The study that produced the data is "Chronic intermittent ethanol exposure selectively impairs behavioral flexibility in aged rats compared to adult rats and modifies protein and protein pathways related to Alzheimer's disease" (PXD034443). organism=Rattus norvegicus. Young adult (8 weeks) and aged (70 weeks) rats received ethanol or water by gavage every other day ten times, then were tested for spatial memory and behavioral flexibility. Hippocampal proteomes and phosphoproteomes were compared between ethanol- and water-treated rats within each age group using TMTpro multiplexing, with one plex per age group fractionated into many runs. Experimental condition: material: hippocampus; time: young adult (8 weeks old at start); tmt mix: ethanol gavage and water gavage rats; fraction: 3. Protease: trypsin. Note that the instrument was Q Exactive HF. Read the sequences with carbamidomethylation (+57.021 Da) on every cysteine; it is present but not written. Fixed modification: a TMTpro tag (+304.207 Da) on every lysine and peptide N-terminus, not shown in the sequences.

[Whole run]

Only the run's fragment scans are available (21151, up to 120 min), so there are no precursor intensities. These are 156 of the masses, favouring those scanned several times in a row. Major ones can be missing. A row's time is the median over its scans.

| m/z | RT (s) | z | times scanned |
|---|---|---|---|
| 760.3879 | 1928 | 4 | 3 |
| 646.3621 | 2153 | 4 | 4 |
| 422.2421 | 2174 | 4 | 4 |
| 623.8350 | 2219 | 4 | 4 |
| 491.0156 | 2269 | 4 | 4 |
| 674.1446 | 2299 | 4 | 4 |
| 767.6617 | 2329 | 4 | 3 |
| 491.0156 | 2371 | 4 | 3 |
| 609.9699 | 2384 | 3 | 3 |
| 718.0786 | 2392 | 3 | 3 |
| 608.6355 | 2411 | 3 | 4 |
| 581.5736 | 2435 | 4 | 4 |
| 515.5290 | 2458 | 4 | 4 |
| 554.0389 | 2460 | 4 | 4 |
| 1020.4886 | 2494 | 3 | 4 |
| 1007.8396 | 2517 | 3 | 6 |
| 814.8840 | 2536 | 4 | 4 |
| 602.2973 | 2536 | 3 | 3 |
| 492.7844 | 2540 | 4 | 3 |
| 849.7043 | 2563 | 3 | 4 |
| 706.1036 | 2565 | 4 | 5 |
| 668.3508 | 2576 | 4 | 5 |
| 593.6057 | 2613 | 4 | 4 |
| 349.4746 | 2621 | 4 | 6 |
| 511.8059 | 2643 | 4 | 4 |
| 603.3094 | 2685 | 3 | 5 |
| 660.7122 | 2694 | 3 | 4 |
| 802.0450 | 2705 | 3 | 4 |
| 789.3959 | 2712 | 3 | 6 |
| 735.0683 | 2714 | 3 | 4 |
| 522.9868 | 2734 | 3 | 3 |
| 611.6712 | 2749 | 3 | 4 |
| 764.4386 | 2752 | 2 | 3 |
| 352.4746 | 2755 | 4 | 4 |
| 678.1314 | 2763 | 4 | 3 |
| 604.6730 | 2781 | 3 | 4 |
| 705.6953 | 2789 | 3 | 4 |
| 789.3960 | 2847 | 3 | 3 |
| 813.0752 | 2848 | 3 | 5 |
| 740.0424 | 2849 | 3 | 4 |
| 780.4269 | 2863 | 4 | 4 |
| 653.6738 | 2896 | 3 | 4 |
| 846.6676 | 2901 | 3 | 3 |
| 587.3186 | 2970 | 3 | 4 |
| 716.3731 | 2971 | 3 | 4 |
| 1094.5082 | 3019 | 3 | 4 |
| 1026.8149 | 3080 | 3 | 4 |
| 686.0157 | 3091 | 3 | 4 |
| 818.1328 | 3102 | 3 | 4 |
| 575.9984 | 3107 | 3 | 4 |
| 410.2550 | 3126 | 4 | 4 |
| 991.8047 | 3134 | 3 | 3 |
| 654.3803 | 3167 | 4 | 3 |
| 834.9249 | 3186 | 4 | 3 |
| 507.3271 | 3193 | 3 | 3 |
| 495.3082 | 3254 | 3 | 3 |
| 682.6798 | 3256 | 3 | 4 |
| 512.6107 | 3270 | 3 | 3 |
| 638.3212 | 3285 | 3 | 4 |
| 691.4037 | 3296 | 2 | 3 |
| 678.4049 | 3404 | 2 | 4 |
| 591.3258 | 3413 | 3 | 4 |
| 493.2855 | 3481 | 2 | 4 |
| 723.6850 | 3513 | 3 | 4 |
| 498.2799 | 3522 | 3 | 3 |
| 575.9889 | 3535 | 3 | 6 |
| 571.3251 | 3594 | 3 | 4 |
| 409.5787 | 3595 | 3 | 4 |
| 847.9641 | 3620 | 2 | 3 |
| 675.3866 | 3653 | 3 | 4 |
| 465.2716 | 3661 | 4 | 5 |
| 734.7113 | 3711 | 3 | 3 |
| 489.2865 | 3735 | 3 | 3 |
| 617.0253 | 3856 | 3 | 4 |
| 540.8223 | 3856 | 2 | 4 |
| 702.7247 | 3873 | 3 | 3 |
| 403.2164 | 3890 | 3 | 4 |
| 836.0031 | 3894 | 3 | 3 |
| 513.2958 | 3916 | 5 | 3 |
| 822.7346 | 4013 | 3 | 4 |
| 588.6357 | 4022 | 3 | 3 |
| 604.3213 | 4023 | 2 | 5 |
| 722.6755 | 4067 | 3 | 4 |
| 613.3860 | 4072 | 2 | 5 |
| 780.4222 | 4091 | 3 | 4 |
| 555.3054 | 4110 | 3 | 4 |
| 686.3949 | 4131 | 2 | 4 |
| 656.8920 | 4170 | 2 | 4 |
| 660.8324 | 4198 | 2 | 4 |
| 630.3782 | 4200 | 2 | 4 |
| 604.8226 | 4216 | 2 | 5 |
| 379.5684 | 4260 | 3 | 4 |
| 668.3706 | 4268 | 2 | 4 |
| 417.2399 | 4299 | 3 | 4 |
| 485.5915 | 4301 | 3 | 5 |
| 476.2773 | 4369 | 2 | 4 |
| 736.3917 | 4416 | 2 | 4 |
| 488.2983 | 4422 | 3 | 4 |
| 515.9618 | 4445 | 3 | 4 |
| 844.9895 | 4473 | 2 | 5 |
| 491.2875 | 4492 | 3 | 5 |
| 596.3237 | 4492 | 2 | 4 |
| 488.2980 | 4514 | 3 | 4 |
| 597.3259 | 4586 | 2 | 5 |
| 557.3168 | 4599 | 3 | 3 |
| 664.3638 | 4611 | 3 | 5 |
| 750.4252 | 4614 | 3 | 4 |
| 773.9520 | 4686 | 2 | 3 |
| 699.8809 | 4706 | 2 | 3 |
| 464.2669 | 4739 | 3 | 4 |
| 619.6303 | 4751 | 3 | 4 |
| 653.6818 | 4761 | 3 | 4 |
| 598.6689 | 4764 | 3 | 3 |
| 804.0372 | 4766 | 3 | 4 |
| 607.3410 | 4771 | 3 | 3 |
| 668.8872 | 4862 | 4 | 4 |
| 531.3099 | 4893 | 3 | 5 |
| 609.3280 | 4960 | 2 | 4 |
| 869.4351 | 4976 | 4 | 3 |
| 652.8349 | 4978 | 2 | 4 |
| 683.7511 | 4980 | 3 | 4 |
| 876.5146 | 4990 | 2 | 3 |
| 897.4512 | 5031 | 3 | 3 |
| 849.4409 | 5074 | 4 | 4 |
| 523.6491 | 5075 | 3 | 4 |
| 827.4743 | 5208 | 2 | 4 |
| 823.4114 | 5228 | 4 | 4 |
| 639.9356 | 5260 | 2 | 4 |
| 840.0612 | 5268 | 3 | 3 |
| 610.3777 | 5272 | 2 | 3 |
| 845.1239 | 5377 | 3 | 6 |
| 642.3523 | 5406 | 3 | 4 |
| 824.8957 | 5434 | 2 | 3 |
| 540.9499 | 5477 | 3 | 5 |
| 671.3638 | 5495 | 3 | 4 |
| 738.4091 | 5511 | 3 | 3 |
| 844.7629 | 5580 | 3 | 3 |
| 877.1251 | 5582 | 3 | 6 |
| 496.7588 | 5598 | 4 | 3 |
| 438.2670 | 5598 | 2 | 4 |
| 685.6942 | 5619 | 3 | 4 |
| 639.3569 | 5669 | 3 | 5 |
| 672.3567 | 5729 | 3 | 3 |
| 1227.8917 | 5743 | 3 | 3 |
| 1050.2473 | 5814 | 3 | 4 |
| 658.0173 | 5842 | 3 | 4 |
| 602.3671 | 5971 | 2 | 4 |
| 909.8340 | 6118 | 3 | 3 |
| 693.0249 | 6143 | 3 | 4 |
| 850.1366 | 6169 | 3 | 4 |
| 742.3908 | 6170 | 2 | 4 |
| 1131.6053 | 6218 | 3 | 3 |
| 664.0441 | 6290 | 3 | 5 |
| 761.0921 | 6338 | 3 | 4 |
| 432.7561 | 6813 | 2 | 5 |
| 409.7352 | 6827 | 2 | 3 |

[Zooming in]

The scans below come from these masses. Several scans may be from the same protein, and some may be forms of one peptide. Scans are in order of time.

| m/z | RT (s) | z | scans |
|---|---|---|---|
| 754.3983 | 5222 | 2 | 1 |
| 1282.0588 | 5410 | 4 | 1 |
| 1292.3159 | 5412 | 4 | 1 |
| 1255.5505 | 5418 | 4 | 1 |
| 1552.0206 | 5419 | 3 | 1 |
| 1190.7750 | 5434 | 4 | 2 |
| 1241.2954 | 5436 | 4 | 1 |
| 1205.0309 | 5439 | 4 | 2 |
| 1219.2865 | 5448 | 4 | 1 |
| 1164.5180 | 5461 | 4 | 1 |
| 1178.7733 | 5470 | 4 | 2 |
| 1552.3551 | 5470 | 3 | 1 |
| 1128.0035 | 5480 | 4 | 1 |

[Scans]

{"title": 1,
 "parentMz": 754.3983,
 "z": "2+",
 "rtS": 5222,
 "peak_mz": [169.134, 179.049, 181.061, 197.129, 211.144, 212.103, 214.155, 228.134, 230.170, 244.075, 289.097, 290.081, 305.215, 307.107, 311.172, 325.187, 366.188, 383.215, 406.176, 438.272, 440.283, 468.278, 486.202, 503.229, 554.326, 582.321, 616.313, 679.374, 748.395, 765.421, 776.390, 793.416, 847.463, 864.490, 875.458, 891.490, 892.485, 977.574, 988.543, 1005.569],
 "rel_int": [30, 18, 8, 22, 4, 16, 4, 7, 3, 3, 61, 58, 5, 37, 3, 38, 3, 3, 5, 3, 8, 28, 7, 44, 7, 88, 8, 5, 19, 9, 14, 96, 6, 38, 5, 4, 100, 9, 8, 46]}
Likeliest peptide: YNPNVLPVQC (0.99)
From: Sodium/potassium-transporting ATPase subunit beta-1 (Atp1b1, P07340)
Annotated peaks: 169.134 PV-CO internal, 179.049 y1, 197.129 PV internal, 211.144 LP internal, 212.103 NP internal, 228.134 VQ internal, 289.097 y2-H2O, 290.081 y2-NH3, 305.215 cleaved tag, 307.107 y2, 311.172 PNV internal, 325.187 PVQ internal, 406.176 y3, 438.272 LPVQ internal, 440.283 a1, 468.278 b1, 486.202 y4-NH3, 503.229 y4, 554.326 a2, 582.321 b2, 616.313 y5, 679.374 b3, 765.421 a4, 776.390 b4-NH3, 793.416 b4, 864.490 a5, 875.458 b5-NH3, 892.485 b5, 977.574 a6, 988.543 b6-NH3, 1005.569 b6

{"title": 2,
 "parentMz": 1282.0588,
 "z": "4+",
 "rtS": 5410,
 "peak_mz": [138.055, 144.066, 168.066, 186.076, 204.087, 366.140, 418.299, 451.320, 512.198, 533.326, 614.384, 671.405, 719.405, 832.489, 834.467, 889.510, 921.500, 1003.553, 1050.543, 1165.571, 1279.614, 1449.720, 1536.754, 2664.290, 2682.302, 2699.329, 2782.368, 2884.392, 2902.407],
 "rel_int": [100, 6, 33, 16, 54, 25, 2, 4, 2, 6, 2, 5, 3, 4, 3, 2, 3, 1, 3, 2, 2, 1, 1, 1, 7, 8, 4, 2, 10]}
Likeliest peptide: LDWLGNCSGLNDESYGYK carrying about 2426 Da of N-glycan of unsettled composition (0.90)
From: Sodium/potassium-transporting ATPase subunit beta-1 (Atp1b1, P07340)
Annotated peaks: 138.055 HexNAc fragment, 144.066 HexNAc fragment, 168.066 HexNAc-2H2O, 186.076 HexNAc-H2O, 204.087 HexNAc, 366.140 HexHexNAc, 418.299 b1, 451.320 y1, 512.198 HexHexNAcFuc, 533.326 b2, 614.384 y2, 671.405 y3, 719.405 b3, 832.489 b4, 834.467 y4, 889.510 b5, 921.500 y5, 1003.553 b6, 1050.543 y6, 1165.571 y7, 1279.614 y8, 1449.720 y10, 1536.754 y11, 2699.329 Y0, 2902.407 Y1

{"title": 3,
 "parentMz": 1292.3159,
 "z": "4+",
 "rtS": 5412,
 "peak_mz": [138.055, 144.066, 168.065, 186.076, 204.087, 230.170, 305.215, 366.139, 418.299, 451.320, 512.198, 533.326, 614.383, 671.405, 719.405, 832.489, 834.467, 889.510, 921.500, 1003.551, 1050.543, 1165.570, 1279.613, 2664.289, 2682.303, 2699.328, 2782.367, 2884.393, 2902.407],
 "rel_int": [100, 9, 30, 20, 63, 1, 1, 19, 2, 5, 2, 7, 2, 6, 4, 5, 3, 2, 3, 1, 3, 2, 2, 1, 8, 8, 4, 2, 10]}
Likeliest peptide: LDWLGNCSGLNDESYGYK carrying about 2467 Da of N-glycan of unsettled composition (0.90)
From: Sodium/potassium-transporting ATPase subunit beta-1 (Atp1b1, P07340)
Annotated peaks: 138.055 HexNAc fragment, 144.066 HexNAc fragment, 168.065 HexNAc-2H2O, 186.076 HexNAc-H2O, 204.087 HexNAc, 305.215 cleaved tag, 366.139 HexHexNAc, 418.299 b1, 451.320 y1, 512.198 HexHexNAcFuc, 533.326 b2, 614.383 y2, 671.405 y3, 719.405 b3, 832.489 b4, 834.467 y4, 889.510 b5, 921.500 y5, 1003.551 b6, 1050.543 y6, 1165.570 y7, 1279.613 y8, 2699.328 Y0, 2902.407 Y1

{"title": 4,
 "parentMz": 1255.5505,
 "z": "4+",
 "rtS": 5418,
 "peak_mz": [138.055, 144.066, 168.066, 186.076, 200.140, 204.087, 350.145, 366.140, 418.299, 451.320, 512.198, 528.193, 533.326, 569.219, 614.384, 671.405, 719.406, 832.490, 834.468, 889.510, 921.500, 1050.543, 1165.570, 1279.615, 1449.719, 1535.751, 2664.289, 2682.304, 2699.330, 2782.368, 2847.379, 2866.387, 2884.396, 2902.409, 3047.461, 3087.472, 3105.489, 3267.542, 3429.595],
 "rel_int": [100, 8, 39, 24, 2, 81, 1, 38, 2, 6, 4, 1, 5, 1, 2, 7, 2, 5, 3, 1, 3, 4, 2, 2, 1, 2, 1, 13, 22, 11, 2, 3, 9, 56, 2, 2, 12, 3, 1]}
Likeliest peptide: LDWLGNCSGLNDESYGYK carrying about 2320 Da of N-glycan of unsettled composition (0.90)
From: Sodium/potassium-transporting ATPase subunit beta-1 (Atp1b1, P07340)
Annotated peaks: 138.055 HexNAc fragment, 144.066 HexNAc fragment, 168.066 HexNAc-2H2O, 186.076 HexNAc-H2O, 204.087 HexNAc, 366.140 HexHexNAc, 418.299 b1, 451.320 y1, 528.193 Hex2HexNAc, 533.326 b2, 614.384 y2, 671.405 y3, 719.406 b3, 832.490 b4, 834.468 y4, 889.510 b5, 921.500 y5, 1050.543 y6, 1165.570 y7, 1279.615 y8, 1449.719 y10, 2699.330 Y0, 2902.409 Y1, 3105.489 Y2, 3267.542 Y3, 3429.595 Y4

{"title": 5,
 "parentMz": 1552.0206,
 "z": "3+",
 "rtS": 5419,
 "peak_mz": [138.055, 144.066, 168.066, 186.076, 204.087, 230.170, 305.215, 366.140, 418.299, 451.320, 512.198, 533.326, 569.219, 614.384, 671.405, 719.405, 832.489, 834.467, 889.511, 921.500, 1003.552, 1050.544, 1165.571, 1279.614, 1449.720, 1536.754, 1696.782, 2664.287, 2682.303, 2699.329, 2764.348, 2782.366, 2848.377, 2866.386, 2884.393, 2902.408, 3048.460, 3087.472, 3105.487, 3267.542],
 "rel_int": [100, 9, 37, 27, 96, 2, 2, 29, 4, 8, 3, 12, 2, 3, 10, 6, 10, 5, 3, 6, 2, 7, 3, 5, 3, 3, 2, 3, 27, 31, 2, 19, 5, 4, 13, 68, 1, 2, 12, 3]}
Likeliest peptide: LDWLGNCSGLNDESYGYK plus an N-glycan near 1955 Da; its composition is open (0.90)
From: Sodium/potassium-transporting ATPase subunit beta-1 (Atp1b1, P07340)
Annotated peaks: 138.055 HexNAc fragment, 144.066 HexNAc fragment, 168.066 HexNAc-2H2O, 186.076 HexNAc-H2O, 204.087 HexNAc, 305.215 cleaved tag, 366.140 HexHexNAc, 418.299 b1, 451.320 y1, 533.326 b2, 614.384 y2, 671.405 y3, 719.405 b3, 832.489 b4, 834.467 y4, 889.511 b5, 921.500 y5, 1003.552 b6, 1050.544 y6, 1165.571 y7, 1279.614 y8, 1449.720 y10, 1536.754 y11, 1696.782 y12, 2699.329 Y0, 2902.408 Y1, 3105.487 Y2, 3267.542 Y3

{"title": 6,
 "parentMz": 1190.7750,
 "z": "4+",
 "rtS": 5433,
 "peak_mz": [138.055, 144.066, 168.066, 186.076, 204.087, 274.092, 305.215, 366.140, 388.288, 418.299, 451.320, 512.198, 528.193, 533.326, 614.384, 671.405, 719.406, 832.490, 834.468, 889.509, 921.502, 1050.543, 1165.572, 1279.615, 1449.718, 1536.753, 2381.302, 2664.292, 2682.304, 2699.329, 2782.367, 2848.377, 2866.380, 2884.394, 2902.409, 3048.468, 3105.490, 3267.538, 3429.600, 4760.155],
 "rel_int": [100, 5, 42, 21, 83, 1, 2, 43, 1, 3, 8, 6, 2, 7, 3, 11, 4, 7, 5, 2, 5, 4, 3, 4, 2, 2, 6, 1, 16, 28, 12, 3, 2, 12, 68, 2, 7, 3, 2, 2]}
Likeliest peptide: LDWLGNCSGLNDESYGYK carrying about 2061 Da of N-glycan of unsettled composition (0.90)
From: Sodium/potassium-transporting ATPase subunit beta-1 (Atp1b1, P07340)
Annotated peaks: 138.055 HexNAc fragment, 144.066 HexNAc fragment, 168.066 HexNAc-2H2O, 186.076 HexNAc-H2O, 204.087 HexNAc, 305.215 cleaved tag, 366.140 HexHexNAc, 418.299 b1, 451.320 y1, 512.198 HexHexNAcFuc, 528.193 Hex2HexNAc, 533.326 b2, 614.384 y2, 671.405 y3, 719.406 b3, 832.490 b4, 834.468 y4, 889.509 b5, 921.502 y5, 1050.543 y6, 1165.572 y7, 1279.615 y8, 1449.718 y10, 1536.753 y11, 2699.329 Y0, 2902.409 Y1, 3048.468 Y1+Fuc, 3105.490 Y2, 3267.538 Y3, 3429.600 Y4

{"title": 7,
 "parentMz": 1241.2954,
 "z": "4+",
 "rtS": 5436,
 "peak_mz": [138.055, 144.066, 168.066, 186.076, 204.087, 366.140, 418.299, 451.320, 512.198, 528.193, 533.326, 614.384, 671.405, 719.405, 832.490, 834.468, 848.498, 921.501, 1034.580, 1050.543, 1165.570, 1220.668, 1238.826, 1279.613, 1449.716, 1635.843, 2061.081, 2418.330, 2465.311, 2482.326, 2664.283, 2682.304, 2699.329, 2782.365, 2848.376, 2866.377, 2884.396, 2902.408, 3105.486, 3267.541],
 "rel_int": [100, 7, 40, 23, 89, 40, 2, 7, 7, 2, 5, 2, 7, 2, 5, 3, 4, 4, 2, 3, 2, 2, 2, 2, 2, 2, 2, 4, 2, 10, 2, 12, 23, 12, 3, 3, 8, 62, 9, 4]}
Likeliest peptide: LDWLGNCSGLNDESYGYK with an N-glycan of about 2263 Da, composition not settled (0.90)
From: Sodium/potassium-transporting ATPase subunit beta-1 (Atp1b1, P07340)
Annotated peaks: 138.055 HexNAc fragment, 144.066 HexNAc fragment, 168.066 HexNAc-2H2O, 186.076 HexNAc-H2O, 204.087 HexNAc, 366.140 HexHexNAc, 418.299 b1, 451.320 y1, 512.198 HexHexNAcFuc, 528.193 Hex2HexNAc, 533.326 b2, 614.384 y2, 671.405 y3, 719.405 b3, 832.490 b4, 834.468 y4, 921.501 y5, 1050.543 y6, 1165.570 y7, 1279.613 y8, 1449.716 y10, 2699.329 Y0, 2902.408 Y1, 3105.486 Y2, 3267.541 Y3

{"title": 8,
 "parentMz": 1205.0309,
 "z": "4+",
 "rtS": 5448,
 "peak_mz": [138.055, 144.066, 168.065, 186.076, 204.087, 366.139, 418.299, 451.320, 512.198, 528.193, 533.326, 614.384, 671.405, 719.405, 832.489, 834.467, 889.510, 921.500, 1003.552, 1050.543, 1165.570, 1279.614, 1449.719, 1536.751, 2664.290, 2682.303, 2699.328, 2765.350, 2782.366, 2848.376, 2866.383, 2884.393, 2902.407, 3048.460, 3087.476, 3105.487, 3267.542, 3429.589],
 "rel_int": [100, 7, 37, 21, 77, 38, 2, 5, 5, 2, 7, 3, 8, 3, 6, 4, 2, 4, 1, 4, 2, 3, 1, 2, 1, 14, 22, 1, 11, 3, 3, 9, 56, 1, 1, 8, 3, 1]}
Likeliest peptide: LDWLGNCSGLNDESYGYK plus an N-glycan near 2118 Da; its composition is open (0.90)
From: Sodium/potassium-transporting ATPase subunit beta-1 (Atp1b1, P07340)
Annotated peaks: 138.055 HexNAc fragment, 144.066 HexNAc fragment, 168.065 HexNAc-2H2O, 186.076 HexNAc-H2O, 204.087 HexNAc, 366.139 HexHexNAc, 418.299 b1, 451.320 y1, 512.198 HexHexNAcFuc, 528.193 Hex2HexNAc, 533.326 b2, 614.384 y2, 671.405 y3, 719.405 b3, 832.489 b4, 834.467 y4, 889.510 b5, 921.500 y5, 1003.552 b6, 1050.543 y6, 1165.570 y7, 1279.614 y8, 1449.719 y10, 1536.751 y11, 2699.328 Y0, 2902.407 Y1, 3048.460 Y1+Fuc, 3105.487 Y2, 3267.542 Y3, 3429.589 Y4

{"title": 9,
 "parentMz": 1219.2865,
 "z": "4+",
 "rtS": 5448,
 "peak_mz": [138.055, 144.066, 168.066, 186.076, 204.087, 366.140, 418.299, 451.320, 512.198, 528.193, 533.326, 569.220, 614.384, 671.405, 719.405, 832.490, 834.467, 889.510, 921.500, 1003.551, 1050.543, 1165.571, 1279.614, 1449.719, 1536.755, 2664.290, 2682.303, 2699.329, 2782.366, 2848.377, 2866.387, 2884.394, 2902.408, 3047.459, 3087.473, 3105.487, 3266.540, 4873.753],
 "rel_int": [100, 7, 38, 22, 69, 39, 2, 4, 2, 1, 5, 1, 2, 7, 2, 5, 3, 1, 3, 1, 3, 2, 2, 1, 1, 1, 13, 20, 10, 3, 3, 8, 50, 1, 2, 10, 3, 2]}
Likeliest peptide: LDWLGN[+2174.7983]CSGLNDESYGYK (0.90)
From: Sodium/potassium-transporting ATPase subunit beta-1 (Atp1b1, P07340)
Annotated peaks: 138.055 HexNAc fragment, 144.066 HexNAc fragment, 168.066 HexNAc-2H2O, 186.076 HexNAc-H2O, 204.087 HexNAc, 366.140 HexHexNAc, 418.299 b1, 451.320 y1, 512.198 HexHexNAcFuc, 528.193 Hex2HexNAc, 533.326 b2, 614.384 y2, 671.405 y3, 719.405 b3, 832.490 b4, 834.467 y4, 889.510 b5, 921.500 y5, 1003.551 b6, 1050.543 y6, 1165.571 y7, 1279.614 y8, 1449.719 y10, 1536.755 y11, 2699.329 Y0, 2902.408 Y1, 3105.487 Y2

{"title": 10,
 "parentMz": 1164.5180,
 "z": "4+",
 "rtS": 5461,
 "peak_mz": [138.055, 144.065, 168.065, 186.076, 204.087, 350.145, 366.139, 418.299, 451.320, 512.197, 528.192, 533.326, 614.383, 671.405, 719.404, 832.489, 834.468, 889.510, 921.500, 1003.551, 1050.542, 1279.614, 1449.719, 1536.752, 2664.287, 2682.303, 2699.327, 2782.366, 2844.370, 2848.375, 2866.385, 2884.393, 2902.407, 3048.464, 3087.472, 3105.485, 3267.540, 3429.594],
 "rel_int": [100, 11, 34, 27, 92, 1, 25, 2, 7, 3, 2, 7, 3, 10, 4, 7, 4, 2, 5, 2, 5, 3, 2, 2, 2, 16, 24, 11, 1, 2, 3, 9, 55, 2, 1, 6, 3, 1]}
Likeliest peptide: LDWLGNCSGLNDESYGYK carrying about 1956 Da of N-glycan of unsettled composition (0.90)
From: Sodium/potassium-transporting ATPase subunit beta-1 (Atp1b1, P07340)
Annotated peaks: 138.055 HexNAc fragment, 144.065 HexNAc fragment, 168.065 HexNAc-2H2O, 186.076 HexNAc-H2O, 204.087 HexNAc, 366.139 HexHexNAc, 418.299 b1, 451.320 y1, 512.197 HexHexNAcFuc, 528.192 Hex2HexNAc, 533.326 b2, 614.383 y2, 671.405 y3, 719.404 b3, 832.489 b4, 834.468 y4, 889.510 b5, 921.500 y5, 1003.551 b6, 1050.542 y6, 1279.614 y8, 1449.719 y10, 1536.752 y11, 2699.327 Y0, 2902.407 Y1, 3048.464 Y1+Fuc, 3105.485 Y2, 3267.540 Y3, 3429.594 Y4

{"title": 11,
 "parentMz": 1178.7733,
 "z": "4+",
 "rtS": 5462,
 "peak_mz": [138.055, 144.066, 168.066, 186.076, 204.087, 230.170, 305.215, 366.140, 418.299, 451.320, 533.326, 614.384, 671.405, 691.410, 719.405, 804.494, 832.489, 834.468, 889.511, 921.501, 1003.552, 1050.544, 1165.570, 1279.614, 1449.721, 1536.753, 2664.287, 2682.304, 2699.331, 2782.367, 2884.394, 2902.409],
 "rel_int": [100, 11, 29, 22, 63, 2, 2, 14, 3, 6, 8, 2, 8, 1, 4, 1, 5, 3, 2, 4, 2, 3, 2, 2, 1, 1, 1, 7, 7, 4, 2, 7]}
Likeliest peptide: LDWLGNCSGLNDESYGYK with an N-glycan of about 2013 Da, composition not settled (0.90)
From: Sodium/potassium-transporting ATPase subunit beta-1 (Atp1b1, P07340)
Annotated peaks: 138.055 HexNAc fragment, 144.066 HexNAc fragment, 168.066 HexNAc-2H2O, 186.076 HexNAc-H2O, 204.087 HexNAc, 305.215 cleaved tag, 366.140 HexHexNAc, 418.299 b1, 451.320 y1, 533.326 b2, 614.384 y2, 671.405 y3, 691.410 a3, 719.405 b3, 804.494 a4, 832.489 b4, 834.468 y4, 889.511 b5, 921.501 y5, 1003.552 b6, 1050.544 y6, 1165.570 y7, 1279.614 y8, 1449.721 y10, 1536.753 y11, 2699.331 Y0, 2902.409 Y1

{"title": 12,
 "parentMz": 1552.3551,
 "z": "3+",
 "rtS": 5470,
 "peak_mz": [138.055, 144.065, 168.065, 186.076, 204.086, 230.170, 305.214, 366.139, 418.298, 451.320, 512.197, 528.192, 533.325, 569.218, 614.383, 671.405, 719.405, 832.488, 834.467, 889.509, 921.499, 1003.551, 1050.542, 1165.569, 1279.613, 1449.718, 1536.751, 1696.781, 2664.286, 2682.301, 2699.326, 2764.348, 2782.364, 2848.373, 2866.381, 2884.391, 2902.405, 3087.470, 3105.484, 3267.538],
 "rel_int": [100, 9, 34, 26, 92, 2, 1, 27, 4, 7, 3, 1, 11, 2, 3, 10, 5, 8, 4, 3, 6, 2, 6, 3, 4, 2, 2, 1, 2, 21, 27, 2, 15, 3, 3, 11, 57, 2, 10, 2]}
Likeliest peptide: LDWLGNCSGLNDESYGYK plus an N-glycan near 1956 Da; its composition is open (0.90)
From: Sodium/potassium-transporting ATPase subunit beta-1 (Atp1b1, P07340)
Annotated peaks: 138.055 HexNAc fragment, 144.065 HexNAc fragment, 168.065 HexNAc-2H2O, 186.076 HexNAc-H2O, 204.086 HexNAc, 305.214 cleaved tag, 366.139 HexHexNAc, 418.298 b1, 451.320 y1, 512.197 HexHexNAcFuc, 528.192 Hex2HexNAc, 533.325 b2, 614.383 y2, 671.405 y3, 719.405 b3, 832.488 b4, 834.467 y4, 889.509 b5, 921.499 y5, 1003.551 b6, 1050.542 y6, 1165.569 y7, 1279.613 y8, 1449.718 y10, 1536.751 y11, 1696.781 y12, 2699.326 Y0, 2902.405 Y1, 3105.484 Y2, 3267.538 Y3

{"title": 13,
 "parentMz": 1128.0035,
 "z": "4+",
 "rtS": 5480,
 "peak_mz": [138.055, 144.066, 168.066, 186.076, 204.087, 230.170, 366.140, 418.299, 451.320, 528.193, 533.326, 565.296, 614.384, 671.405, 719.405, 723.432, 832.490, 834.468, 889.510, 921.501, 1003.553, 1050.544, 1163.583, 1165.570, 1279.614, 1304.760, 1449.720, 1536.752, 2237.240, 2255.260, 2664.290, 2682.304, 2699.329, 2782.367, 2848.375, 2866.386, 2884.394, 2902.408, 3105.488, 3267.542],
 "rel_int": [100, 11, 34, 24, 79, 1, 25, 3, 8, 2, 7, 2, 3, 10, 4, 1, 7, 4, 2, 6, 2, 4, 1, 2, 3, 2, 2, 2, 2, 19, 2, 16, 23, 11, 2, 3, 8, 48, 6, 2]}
Likeliest peptide: LDWLGNCSGLNDESYGYK with an N-glycan of about 1810 Da, composition not settled (0.90)
From: Sodium/potassium-transporting ATPase subunit beta-1 (Atp1b1, P07340)
Annotated peaks: 138.055 HexNAc fragment, 144.066 HexNAc fragment, 168.066 HexNAc-2H2O, 186.076 HexNAc-H2O, 204.087 HexNAc, 366.140 HexHexNAc, 418.299 b1, 451.320 y1, 528.193 Hex2HexNAc, 533.326 b2, 614.384 y2, 671.405 y3, 719.405 b3, 832.490 b4, 834.468 y4, 889.510 b5, 921.501 y5, 1003.553 b6, 1050.544 y6, 1163.583 b7, 1165.570 y7, 1279.614 y8, 1449.720 y10, 1536.752 y11, 2699.329 Y0, 2902.408 Y1, 3105.488 Y2, 3267.542 Y3

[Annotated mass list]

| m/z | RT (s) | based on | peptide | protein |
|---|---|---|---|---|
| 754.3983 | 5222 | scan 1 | YNPNVLPVQC | Atp1b1 |
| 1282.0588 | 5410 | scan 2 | LDWLGNCSGLNDESYGYK plus an N-glycan near 2426 Da; its composition is open | Atp1b1 |
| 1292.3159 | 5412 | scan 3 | LDWLGNCSGLNDESYGYK with an N-glycan of about 2467 Da, composition not settled | Atp1b1 |
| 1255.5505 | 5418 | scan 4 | LDWLGNCSGLNDESYGYK plus an N-glycan near 2320 Da; its composition is open | Atp1b1 |
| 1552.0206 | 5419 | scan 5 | LDWLGNCSGLNDESYGYK, glycosylated (about 1955 Da of glycan, composition uncertain) | Atp1b1 |
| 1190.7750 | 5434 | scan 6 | LDWLGNCSGLNDESYGYK with an N-glycan of about 2061 Da, composition not settled | Atp1b1 |
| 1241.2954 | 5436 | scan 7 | LDWLGNCSGLNDESYGYK plus an N-glycan near 2263 Da; its composition is open | Atp1b1 |
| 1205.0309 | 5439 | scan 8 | LDWLGNCSGLNDESYGYK, glycosylated (about 2118 Da of glycan, composition uncertain) | Atp1b1 |
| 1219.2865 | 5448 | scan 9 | LDWLGN[+2174.7983]CSGLNDESYGYK | Atp1b1 |
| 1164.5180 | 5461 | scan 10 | LDWLGNCSGLNDESYGYK with an N-glycan of about 1956 Da, composition not settled | Atp1b1 |
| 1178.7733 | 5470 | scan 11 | LDWLGNCSGLNDESYGYK carrying about 2013 Da of N-glycan of unsettled composition | Atp1b1 |
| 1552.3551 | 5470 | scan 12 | LDWLGNCSGLNDESYGYK with an N-glycan of about 1956 Da, composition not settled | Atp1b1 |
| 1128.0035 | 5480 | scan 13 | LDWLGNCSGLNDESYGYK carrying about 1810 Da of N-glycan of unsettled composition | Atp1b1 |

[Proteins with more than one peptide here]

- Scans 1, 2, 3, 4, 5, 6, 7, 8, 9, 10, 11, 12 and 13: 2 peptides of Sodium/potassium-transporting ATPase subunit beta-1 (Atp1b1, P07340). These scans cover residues 153-170 and 205-214 of its 304 residues.